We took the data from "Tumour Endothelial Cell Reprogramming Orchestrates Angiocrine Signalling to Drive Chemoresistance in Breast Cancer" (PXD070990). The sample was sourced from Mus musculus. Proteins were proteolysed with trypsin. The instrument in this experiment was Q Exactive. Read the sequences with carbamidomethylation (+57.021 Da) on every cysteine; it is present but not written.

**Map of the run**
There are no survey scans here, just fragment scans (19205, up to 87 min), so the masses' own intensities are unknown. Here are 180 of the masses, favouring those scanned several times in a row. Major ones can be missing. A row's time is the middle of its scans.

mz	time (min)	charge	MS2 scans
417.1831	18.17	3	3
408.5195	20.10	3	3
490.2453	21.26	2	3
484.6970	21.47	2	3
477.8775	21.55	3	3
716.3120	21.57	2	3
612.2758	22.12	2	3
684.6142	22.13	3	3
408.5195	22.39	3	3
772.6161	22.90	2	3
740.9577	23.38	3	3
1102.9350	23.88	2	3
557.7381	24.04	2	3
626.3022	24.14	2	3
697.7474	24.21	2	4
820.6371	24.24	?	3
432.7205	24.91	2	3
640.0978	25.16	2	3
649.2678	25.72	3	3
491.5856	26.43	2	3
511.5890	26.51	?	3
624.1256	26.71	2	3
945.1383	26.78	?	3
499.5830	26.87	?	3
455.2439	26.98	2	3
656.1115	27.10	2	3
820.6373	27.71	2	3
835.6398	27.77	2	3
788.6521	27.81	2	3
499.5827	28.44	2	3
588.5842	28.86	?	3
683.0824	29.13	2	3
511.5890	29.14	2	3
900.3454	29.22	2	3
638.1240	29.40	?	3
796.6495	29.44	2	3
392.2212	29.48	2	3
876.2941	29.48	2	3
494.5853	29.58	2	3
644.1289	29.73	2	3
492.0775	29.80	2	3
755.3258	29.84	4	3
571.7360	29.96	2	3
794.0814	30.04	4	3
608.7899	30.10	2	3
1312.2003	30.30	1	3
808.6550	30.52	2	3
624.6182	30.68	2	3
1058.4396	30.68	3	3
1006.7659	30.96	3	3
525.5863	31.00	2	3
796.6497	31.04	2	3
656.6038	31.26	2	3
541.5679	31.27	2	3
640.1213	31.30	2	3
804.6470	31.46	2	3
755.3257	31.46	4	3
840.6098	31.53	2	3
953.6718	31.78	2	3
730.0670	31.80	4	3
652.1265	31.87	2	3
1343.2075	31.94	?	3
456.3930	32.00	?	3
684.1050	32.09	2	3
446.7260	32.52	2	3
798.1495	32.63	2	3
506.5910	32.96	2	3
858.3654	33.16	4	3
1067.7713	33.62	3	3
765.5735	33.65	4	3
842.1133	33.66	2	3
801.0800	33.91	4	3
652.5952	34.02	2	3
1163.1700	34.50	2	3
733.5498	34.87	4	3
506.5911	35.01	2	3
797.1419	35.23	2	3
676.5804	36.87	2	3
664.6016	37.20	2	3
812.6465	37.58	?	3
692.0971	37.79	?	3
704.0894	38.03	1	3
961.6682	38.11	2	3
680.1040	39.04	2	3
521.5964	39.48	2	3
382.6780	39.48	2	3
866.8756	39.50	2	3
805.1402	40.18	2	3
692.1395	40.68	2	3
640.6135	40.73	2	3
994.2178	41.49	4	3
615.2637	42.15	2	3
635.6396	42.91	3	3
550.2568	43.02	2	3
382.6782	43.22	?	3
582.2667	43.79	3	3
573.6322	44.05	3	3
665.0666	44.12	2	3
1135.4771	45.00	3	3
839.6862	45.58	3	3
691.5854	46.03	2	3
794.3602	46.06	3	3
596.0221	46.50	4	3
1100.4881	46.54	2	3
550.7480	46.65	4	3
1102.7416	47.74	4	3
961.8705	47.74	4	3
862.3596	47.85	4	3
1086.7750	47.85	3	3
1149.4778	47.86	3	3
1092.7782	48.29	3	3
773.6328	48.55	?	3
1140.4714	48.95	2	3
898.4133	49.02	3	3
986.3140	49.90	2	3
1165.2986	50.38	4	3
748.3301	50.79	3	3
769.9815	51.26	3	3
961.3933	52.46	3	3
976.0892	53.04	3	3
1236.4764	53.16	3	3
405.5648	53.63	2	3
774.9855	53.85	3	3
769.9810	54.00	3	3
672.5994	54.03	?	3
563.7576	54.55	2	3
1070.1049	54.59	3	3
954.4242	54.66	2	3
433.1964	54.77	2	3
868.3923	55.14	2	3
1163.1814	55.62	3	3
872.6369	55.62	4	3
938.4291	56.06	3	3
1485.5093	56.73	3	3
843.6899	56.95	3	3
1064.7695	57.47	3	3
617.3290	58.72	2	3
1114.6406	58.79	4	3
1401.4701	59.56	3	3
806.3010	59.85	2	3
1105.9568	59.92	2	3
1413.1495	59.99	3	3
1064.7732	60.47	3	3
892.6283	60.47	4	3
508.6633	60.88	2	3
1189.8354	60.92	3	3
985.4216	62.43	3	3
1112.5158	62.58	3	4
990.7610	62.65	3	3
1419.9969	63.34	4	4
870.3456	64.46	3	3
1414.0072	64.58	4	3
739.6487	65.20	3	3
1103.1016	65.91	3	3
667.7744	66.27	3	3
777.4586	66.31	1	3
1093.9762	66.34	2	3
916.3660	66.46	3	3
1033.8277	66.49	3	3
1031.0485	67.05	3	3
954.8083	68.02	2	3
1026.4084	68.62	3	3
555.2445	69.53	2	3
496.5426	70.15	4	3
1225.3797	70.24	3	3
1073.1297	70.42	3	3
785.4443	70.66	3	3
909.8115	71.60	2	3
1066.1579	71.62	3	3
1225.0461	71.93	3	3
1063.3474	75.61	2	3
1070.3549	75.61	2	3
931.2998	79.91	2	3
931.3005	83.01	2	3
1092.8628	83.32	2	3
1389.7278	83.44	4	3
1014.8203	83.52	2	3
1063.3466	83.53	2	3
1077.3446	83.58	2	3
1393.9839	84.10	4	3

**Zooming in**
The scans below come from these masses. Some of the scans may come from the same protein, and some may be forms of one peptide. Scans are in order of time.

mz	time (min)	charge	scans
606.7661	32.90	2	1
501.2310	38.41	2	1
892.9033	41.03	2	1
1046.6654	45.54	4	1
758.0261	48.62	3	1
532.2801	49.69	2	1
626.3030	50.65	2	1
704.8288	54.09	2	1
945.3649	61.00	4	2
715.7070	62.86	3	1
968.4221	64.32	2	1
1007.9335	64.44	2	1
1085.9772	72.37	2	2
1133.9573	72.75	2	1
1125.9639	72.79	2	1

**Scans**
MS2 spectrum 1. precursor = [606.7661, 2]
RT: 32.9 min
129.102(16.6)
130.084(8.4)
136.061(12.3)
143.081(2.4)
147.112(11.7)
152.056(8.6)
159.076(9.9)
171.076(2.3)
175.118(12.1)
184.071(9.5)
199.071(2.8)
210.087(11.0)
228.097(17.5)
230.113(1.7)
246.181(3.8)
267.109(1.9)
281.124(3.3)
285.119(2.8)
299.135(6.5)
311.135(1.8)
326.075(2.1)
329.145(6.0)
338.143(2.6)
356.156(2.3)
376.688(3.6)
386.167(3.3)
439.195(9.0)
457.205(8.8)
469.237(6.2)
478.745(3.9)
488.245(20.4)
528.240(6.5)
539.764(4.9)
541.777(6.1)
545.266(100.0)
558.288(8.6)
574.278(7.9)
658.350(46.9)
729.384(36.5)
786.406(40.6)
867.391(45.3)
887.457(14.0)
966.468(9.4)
Fragment assignments: 175.118 -> y1, 488.245 -> y4, 545.266 -> y5, 658.350 -> y6, 729.384 -> y7, 786.406 -> y8, 887.457 -> y9, 159.076 -> b2, 326.075 -> b3, 528.240 -> y5-NH3, 478.745 -> y10-H3PO4++, 228.097 -> b3-H3PO4, 329.145 -> b4-H3PO4, 386.167 -> b5-H3PO4, 457.205 -> b6-H3PO4, 230.113 -> internal TGA
Proposed sequence: TGS(ph)TGALGPSER
Conf.: 0.98
Runners-up: none

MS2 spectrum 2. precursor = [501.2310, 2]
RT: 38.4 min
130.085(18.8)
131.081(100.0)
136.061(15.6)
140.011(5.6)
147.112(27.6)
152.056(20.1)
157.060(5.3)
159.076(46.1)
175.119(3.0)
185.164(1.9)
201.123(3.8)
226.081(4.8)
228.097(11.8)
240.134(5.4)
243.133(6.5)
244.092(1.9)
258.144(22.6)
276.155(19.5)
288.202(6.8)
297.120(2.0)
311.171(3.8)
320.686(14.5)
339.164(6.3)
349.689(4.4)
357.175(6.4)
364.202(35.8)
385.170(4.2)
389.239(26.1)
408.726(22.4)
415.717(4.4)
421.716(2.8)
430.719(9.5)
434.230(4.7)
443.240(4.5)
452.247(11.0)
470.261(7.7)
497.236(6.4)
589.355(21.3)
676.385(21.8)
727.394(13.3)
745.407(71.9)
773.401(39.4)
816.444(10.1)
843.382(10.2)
Fragment assignments: 147.112 -> y1, 276.155 -> y2, 389.239 -> y3, 589.355 -> y5, 676.385 -> y6, 843.382 -> y7, 159.076 -> b2, 130.085 -> y1-NH3, 258.144 -> y2-H2O, 745.407 -> y7-H3PO4, 816.444 -> y8-H3PO4, 408.726 -> y8-H3PO4++, 228.097 -> b3-H3PO4, 131.081 -> a2, 452.247 -> precursor-H3PO4++, 201.123 -> internal SL, 243.133 -> internal LE
Proposed sequence: SAS(ph)SSLLEK
Conf.: 0.99
Runners-up: none

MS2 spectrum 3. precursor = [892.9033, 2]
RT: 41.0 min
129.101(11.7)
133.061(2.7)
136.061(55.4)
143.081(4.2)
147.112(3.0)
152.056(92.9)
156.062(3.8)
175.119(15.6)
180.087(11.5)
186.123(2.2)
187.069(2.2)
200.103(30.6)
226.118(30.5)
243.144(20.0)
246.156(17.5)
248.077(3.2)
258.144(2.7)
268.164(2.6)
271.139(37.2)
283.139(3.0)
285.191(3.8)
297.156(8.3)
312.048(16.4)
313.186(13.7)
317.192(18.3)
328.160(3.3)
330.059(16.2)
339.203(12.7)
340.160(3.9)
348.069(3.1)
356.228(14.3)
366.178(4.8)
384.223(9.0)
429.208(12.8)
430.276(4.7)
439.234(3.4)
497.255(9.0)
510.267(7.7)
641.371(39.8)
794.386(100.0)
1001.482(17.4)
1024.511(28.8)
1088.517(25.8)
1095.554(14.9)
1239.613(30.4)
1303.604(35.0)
Fragment assignments: 175.119 -> y1, 246.156 -> y2, 317.192 -> y3, 430.276 -> y4, 641.371 -> y6, 143.081 -> b2, 200.103 -> b3, 271.139 -> b4, 384.223 -> b5, 1001.482 -> y10-H3PO4, 1088.517 -> y11-H3PO4, 1303.604 -> y14-H3PO4, 510.267 -> b7-H2O, 243.144 -> a4, 356.228 -> a5, 258.144 -> internal LGS, 313.186 -> internal AGAL
Proposed sequence: AAGALGSASS(ph)GSM(ox)PNLAAR
Conf.: 0.50
Runners-up: AAGALGSASSGS(ph)M(ox)PNLAAR, 0.40; AAGALGSAS(ph)SGSM(ox)PNLAAR, 0.05

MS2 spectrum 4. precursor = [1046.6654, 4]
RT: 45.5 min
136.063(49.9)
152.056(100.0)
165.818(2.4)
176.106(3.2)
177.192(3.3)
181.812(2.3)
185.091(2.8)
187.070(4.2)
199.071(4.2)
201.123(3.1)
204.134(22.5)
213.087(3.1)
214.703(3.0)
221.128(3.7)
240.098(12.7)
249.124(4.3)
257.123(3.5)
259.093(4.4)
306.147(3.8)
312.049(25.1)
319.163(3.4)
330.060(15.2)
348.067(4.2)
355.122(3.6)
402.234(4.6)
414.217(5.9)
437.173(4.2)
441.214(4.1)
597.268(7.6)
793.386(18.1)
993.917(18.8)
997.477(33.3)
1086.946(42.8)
Fragment assignments: no ion series assigned
Proposed sequence: none found

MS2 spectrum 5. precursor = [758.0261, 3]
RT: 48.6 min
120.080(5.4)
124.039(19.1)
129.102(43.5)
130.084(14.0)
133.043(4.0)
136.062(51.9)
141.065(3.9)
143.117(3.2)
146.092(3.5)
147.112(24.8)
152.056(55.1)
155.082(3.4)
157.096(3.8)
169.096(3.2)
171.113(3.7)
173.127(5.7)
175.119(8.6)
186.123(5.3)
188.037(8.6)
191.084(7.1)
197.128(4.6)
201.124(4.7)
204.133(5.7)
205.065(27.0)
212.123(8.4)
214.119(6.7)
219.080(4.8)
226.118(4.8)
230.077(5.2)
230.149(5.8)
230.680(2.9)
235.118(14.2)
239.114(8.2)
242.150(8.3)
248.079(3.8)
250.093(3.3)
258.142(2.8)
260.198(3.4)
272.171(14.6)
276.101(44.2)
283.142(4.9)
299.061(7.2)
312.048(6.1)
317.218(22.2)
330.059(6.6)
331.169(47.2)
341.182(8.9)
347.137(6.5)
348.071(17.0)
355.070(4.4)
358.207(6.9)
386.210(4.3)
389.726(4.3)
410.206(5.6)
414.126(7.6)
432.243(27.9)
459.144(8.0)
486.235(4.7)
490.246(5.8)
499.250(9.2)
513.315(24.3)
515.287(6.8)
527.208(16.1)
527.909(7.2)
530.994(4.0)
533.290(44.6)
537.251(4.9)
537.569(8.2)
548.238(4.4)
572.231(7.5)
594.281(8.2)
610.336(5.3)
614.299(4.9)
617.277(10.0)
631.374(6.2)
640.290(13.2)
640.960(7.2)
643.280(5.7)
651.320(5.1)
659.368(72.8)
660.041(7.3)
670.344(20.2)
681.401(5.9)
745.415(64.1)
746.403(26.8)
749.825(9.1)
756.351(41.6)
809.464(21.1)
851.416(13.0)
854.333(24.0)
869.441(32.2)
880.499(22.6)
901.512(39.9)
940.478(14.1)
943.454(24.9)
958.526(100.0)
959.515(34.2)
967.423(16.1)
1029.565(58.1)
Fragment assignments: no ion series assigned
Proposed sequence: not identified

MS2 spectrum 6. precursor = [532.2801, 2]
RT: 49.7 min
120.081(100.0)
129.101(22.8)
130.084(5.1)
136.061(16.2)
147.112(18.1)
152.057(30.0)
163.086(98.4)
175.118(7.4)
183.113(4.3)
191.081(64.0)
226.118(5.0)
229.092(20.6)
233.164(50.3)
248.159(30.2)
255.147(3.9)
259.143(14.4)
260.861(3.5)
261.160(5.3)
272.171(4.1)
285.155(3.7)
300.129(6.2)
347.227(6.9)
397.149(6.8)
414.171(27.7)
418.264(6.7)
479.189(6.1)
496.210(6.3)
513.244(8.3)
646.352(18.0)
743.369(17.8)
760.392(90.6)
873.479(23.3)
Fragment assignments: no ion series assigned
Proposed sequence: no reliable match

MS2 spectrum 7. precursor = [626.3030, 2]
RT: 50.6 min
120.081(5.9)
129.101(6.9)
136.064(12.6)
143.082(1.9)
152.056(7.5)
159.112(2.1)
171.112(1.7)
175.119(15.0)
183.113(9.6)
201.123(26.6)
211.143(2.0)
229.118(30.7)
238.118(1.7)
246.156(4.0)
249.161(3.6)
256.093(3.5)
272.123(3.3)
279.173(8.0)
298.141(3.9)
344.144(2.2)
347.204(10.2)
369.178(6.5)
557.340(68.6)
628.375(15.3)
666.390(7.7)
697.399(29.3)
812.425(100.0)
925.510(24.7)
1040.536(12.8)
Fragment assignments: 175.119 -> y1, 246.156 -> y2, 347.204 -> y3, 557.340 -> y5, 279.173 -> y5++, 628.375 -> y6, 229.118 -> b2, 697.399 -> y7-H3PO4, 812.425 -> y8-H3PO4, 925.510 -> y9-H3PO4, 1040.536 -> y10-H3PO4, 201.123 -> a2, 211.143 -> internal PI, 344.144 -> internal DID
Proposed sequence: LDIDS(ph)APITAR
Conf.: 0.99
Runners-up: none

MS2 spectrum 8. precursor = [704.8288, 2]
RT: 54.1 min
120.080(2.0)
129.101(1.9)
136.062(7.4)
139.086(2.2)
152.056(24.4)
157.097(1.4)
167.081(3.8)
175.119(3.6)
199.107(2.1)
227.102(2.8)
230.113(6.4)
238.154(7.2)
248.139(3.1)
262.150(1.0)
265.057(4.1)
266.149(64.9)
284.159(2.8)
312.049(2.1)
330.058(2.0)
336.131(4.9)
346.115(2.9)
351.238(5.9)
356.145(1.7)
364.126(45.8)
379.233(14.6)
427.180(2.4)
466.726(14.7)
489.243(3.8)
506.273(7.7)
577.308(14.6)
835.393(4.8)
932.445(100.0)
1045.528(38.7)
Fragment assignments: 175.119 -> y1, 262.150 -> y2, 506.273 -> y4, 577.308 -> y5, 835.393 -> y7, 932.445 -> y8, 466.726 -> y8++, 1045.528 -> y9, 265.057 -> b2, 364.126 -> b3, 489.243 -> y4-NH3, 167.081 -> b2-H3PO4, 266.149 -> b3-H3PO4, 346.115 -> b3-H2O, 379.233 -> b4-H3PO4, 336.131 -> a3, 199.107 -> internal PE-CO, 227.102 -> internal PE, 356.145 -> internal PEE, 427.180 -> internal PEEA, 120.080 -> imm. F
Proposed sequence: S(ph)PVLPEEAPFSR
Conf.: 0.99
Runners-up: none

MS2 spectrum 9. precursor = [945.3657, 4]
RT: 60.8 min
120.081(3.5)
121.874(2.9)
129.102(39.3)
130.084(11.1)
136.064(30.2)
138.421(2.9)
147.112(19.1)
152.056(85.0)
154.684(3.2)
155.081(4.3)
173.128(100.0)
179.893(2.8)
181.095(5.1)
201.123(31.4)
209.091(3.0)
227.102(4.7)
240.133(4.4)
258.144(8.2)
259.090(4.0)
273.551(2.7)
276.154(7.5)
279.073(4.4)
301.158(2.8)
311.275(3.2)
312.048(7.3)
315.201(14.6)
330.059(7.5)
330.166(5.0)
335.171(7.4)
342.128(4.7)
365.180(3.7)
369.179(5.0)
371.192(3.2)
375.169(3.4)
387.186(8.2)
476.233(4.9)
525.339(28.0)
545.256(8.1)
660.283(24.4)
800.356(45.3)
Fragment assignments: no ion series assigned
Proposed sequence: unknown

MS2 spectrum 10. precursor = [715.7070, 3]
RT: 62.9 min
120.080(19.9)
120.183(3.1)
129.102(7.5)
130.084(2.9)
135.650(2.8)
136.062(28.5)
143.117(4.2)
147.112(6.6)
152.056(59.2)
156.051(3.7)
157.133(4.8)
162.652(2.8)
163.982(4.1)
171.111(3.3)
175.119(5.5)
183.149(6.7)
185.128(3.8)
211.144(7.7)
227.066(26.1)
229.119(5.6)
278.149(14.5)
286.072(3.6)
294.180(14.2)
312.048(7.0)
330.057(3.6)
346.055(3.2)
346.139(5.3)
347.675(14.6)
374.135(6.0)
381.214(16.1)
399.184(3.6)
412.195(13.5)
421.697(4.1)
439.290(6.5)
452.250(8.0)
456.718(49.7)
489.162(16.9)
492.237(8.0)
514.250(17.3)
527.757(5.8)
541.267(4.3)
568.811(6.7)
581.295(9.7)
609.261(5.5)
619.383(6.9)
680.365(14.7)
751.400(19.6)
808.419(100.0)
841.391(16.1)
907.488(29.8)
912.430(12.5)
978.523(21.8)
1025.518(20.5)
Fragment assignments: 147.112 -> y1, 294.180 -> y2, 381.214 -> y3, 452.250 -> y4, 581.295 -> y5, 680.365 -> y6, 751.400 -> y7, 808.419 -> y8, 907.488 -> y9, 978.523 -> y10, 185.128 -> b2, 1025.518 -> b10, 129.102 -> y1-H2O, 157.133 -> a2, 143.117 -> internal AV-CO, 171.111 -> internal AV, 183.149 -> internal PI-CO, 211.144 -> internal PI, 229.119 -> internal VE, 514.250 -> internal PITSD, 120.080 -> imm. F
Proposed sequence: LAPITSDPTEAAAVGAVEASFK
Conf.: 0.99
Runners-up: none

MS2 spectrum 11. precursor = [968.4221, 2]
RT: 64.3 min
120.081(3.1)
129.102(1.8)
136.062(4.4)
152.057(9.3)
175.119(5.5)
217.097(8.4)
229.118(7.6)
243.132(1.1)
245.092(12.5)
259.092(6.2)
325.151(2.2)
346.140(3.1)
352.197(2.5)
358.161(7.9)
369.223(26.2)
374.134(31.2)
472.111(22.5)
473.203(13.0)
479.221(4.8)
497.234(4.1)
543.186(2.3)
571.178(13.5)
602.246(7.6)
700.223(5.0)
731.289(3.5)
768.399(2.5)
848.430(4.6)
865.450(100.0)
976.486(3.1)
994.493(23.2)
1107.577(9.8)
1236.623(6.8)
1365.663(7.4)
Fragment assignments: 175.119 -> y1, 994.493 -> y7, 1107.577 -> y8, 1236.623 -> y9, 700.223 -> b6, 976.486 -> y7-H2O, 602.246 -> b6-H3PO4, 731.289 -> b7-H3PO4
Proposed sequence: QSSS(ph)ETELRWPDHQR
Conf.: 0.30
Runners-up: QSS(ph)SETELRWPDHQR, 0.25; QS(ph)SSETELRWPDHQR, 0.20; QSSSET(ph)ELRWPDHQR, 0.15

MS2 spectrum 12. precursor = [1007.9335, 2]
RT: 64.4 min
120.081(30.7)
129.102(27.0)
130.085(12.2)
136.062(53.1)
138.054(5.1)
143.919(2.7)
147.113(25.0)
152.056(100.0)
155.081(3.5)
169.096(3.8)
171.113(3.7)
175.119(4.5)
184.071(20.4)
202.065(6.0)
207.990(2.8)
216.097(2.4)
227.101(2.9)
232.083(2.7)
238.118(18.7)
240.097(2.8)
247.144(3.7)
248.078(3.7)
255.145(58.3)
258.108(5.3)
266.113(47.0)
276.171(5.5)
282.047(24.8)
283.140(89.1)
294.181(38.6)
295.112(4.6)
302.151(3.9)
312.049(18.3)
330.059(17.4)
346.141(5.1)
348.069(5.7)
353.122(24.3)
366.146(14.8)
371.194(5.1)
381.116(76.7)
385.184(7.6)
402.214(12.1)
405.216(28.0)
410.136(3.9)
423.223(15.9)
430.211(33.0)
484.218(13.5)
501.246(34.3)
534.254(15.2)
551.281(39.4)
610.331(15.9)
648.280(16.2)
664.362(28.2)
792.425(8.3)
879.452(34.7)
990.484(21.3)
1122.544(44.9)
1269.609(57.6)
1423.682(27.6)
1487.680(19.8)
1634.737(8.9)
Fragment assignments: 147.113 -> y1, 294.181 -> y2, 423.223 -> y3, 551.281 -> y4, 664.362 -> y5, 792.425 -> y6, 879.452 -> y7, 1122.544 -> y9, 1269.609 -> y10, 1487.680 -> y12, 1634.737 -> y13, 282.047 -> b2, 381.116 -> b3, 129.102 -> y1-H2O, 130.085 -> y1-NH3, 276.171 -> y2-H2O, 405.216 -> y3-H2O, 534.254 -> y4-NH3, 990.484 -> y8-NH3, 1423.682 -> y12-CH4SO, 184.071 -> b2-H3PO4, 283.140 -> b3-H3PO4, 430.211 -> b4-H3PO4, 501.246 -> b5-H3PO4, 648.280 -> b6-H3PO4, 353.122 -> a3, 216.097 -> internal QS, 240.097 -> internal QE-H2O, 247.144 -> internal VF, 258.108 -> internal QE, 295.112 -> internal M(ox)F, 366.146 -> internal FAM(ox), 371.194 -> internal IQE, 410.136 -> internal M(ox)FD, 120.081 -> imm. F
Proposed sequence: S(ph)NVFAM(ox)FDQSQIQEFK
Conf.: 0.99
Runners-up: none

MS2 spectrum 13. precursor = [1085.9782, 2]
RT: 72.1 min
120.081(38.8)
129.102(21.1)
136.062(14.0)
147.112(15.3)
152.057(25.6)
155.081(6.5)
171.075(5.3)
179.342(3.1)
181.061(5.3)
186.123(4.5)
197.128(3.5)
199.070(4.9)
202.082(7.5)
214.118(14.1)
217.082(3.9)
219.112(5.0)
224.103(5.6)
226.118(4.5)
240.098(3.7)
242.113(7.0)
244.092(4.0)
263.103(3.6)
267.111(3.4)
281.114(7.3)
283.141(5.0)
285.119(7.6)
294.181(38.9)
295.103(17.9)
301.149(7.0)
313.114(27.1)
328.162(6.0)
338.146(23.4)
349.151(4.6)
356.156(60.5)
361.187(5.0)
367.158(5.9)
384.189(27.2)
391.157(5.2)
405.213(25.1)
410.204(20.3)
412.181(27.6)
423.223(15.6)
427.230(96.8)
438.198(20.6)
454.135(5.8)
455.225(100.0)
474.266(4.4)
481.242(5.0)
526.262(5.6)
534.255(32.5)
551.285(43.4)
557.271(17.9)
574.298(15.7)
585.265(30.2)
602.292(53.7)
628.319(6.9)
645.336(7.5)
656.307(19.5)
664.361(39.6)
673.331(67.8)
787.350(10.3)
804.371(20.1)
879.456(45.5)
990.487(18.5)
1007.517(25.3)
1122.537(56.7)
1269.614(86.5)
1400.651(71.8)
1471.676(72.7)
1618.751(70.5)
Compared with scan 12, this peptide measures about 156.09 Da heavier. Shared peaks include scan 12's y1, y2, y3, y4, y5, y7, y9 and y10.
Fragment assignments: 147.112 -> y1, 294.181 -> y2, 423.223 -> y3, 551.285 -> y4, 664.361 -> y5, 879.456 -> y7, 1007.517 -> y8, 1122.537 -> y9, 1269.614 -> y10, 1400.651 -> y11, 1471.676 -> y12, 1618.751 -> y13, 454.135 -> b4, 129.102 -> y1-H2O, 405.213 -> y3-H2O, 534.255 -> y4-NH3, 990.487 -> y8-NH3, 155.081 -> b2-H2O, 242.113 -> b3-H3PO4, 356.156 -> b4-H3PO4, 455.225 -> b5-H3PO4, 602.292 -> b6-H3PO4, 673.331 -> b7-H3PO4, 804.371 -> b8-H3PO4, 186.123 -> internal NV-CO, 214.118 -> internal NV, 219.112 -> internal FA, 244.092 -> internal DQ, 263.103 -> internal FD, 361.187 -> internal NVF, 391.157 -> internal FDQ, 120.081 -> imm. F
Proposed sequence: ATS(ph)NVFAMFDQSQIQEFK
Conf.: 0.55
Runners-up: AT(ph)SNVFAMFDQSQIQEFK, 0.45

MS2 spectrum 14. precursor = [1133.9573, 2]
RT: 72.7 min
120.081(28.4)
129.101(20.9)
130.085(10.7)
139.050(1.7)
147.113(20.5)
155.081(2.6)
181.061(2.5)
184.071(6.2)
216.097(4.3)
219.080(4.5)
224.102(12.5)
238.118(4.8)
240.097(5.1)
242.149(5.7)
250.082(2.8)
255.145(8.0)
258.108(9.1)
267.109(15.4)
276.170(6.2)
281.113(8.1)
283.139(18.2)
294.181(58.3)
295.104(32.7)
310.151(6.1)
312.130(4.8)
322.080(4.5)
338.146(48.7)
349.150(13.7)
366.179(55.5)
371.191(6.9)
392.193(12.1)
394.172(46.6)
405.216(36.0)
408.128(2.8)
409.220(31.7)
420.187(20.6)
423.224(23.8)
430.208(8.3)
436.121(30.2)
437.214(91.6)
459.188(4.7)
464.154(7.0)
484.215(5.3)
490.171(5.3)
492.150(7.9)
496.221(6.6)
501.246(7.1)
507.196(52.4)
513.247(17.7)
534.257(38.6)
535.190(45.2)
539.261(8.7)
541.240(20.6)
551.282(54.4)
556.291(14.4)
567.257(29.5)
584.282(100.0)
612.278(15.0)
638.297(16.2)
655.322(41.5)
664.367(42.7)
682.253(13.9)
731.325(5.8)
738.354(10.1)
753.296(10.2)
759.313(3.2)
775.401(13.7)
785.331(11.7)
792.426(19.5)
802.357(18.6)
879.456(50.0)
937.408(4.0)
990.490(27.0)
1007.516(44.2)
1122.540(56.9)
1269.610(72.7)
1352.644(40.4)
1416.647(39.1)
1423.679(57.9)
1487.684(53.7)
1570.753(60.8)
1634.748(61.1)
Compared with scan 12, this peptide measures about 252.05 Da heavier. Recurring here: that scan's y4, y5, y6, y7, y9, y10, y12 and y13.
Fragment assignments: 147.113 -> y1, 294.181 -> y2, 423.224 -> y3, 551.282 -> y4, 664.367 -> y5, 792.426 -> y6, 879.456 -> y7, 1007.516 -> y8, 1122.540 -> y9, 1269.610 -> y10, 1416.647 -> y11, 1487.684 -> y12, 1634.748 -> y13, 129.101 -> y1-H2O, 130.085 -> y1-NH3, 276.170 -> y2-H2O, 405.216 -> y3-H2O, 534.257 -> y4-NH3, 775.401 -> y6-NH3, 990.490 -> y8-NH3, 1352.644 -> y11-CH4SO, 1423.679 -> y12-CH4SO, 1570.753 -> y13-CH4SO, 155.081 -> b2-H3PO4, 322.080 -> b3-H3PO4, 436.121 -> b4-H3PO4, 535.190 -> b5-H3PO4, 682.253 -> b6-H3PO4, 753.296 -> b7-H3PO4, 216.097 -> internal QS, 219.080 -> internal AM(ox), 240.097 -> internal QE-H2O, 242.149 -> internal QI, 258.108 -> internal QE, 371.191 -> internal IQE, 120.081 -> imm. F
Proposed sequence: AT(ph)S(ph)NVFAM(ox)FDQSQIQEFK
Conf.: 0.99
Runners-up: none

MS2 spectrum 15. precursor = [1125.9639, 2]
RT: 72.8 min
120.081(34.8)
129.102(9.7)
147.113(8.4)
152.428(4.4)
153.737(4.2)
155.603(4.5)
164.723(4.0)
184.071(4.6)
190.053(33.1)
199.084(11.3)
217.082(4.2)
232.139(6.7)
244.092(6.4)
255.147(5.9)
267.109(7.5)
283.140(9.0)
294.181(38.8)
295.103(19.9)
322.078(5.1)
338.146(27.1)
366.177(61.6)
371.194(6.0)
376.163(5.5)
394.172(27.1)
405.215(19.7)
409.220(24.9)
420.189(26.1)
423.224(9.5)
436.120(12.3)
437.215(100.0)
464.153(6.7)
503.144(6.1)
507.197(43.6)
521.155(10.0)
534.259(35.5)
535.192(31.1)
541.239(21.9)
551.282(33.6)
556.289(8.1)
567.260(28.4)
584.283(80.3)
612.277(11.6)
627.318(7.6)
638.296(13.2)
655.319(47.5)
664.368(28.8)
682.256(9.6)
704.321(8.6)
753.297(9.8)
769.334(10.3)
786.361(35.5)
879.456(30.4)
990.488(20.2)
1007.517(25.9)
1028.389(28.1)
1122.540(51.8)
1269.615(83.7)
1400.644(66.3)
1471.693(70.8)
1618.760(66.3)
Relative to scan 14, the neutral mass is about 15.99 Da lighter. Recurring here: that scan's y2, y3, y4, y5, y7, y8, y9 and y10. Shifted by that mass: that scan's y11 to 1400.644, y12 to 1471.693, y13 to 1618.760.
Fragment assignments: 147.113 -> y1, 294.181 -> y2, 423.224 -> y3, 551.282 -> y4, 664.368 -> y5, 879.456 -> y7, 1007.517 -> y8, 1122.540 -> y9, 1269.615 -> y10, 1400.644 -> y11, 1471.693 -> y12, 1618.760 -> y13, 129.102 -> y1-H2O, 405.215 -> y3-H2O, 534.259 -> y4-NH3, 990.488 -> y8-NH3, 322.078 -> b3-H3PO4, 436.120 -> b4-H3PO4, 535.192 -> b5-H3PO4, 682.256 -> b6-H3PO4, 753.297 -> b7-H3PO4, 244.092 -> internal DQ, 371.194 -> internal IQE, 120.081 -> imm. F
Proposed sequence: AT(ph)S(ph)NVFAMFDQSQIQEFK
Conf.: 0.99
Runners-up: none

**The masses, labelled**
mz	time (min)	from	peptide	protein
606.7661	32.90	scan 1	TGS(ph)TGALGPSER	Ppp1r12c
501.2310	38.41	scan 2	SAS(ph)SSLLEK	Ppp1r12c
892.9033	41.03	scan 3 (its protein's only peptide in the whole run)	AAGALGSASS(ph)GSM(ox)PNLAAR (site uncertain)	Frmd4a (rests on one peptide)
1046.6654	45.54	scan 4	not assigned	-
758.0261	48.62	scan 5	not assigned	-
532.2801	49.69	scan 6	not assigned	-
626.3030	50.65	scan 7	LDIDS(ph)APITAR	Pkm
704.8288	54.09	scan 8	S(ph)PVLPEEAPFSR	Ppp1r12c
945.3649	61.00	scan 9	not assigned	-
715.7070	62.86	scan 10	LAPITSDPTEAAAVGAVEASFK	Pkm
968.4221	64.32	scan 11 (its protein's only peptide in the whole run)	QSSS(ph)ETELRWPDHQR (site uncertain)	Arpp21 (rests on one peptide)
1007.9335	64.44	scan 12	S(ph)NVFAM(ox)FDQSQIQEFK	Myl12b (or a close relative)
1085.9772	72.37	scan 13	ATS(ph)NVFAMFDQSQIQEFK (site uncertain)	Myl12b (or a close relative)
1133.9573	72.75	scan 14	AT(ph)S(ph)NVFAM(ox)FDQSQIQEFK	Myl12b (or a close relative)
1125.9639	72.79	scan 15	AT(ph)S(ph)NVFAMFDQSQIQEFK	Myl12b (or a close relative)

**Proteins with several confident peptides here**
- Scans 1, 2 and 8: 3 peptides of Protein phosphatase 1 regulatory subunit 12C (Ppp1r12c, Q3UMT1). These scans cover residues 411-422, 429-440 and 452-460 of its 782 residues.
- Scans 7 and 10: 2 peptides of Pyruvate kinase PKM (Pkm, P52480). These scans cover residues 33-43 and 401-422 of its 531 residues.
- Scans 12, 13, 14 and 15: 2 peptides of Myosin regulatory light chain 12B (Myl12b, Q3THE2). These scans cover residues 18-35 of its 172 residues. Each could also come from a close relative.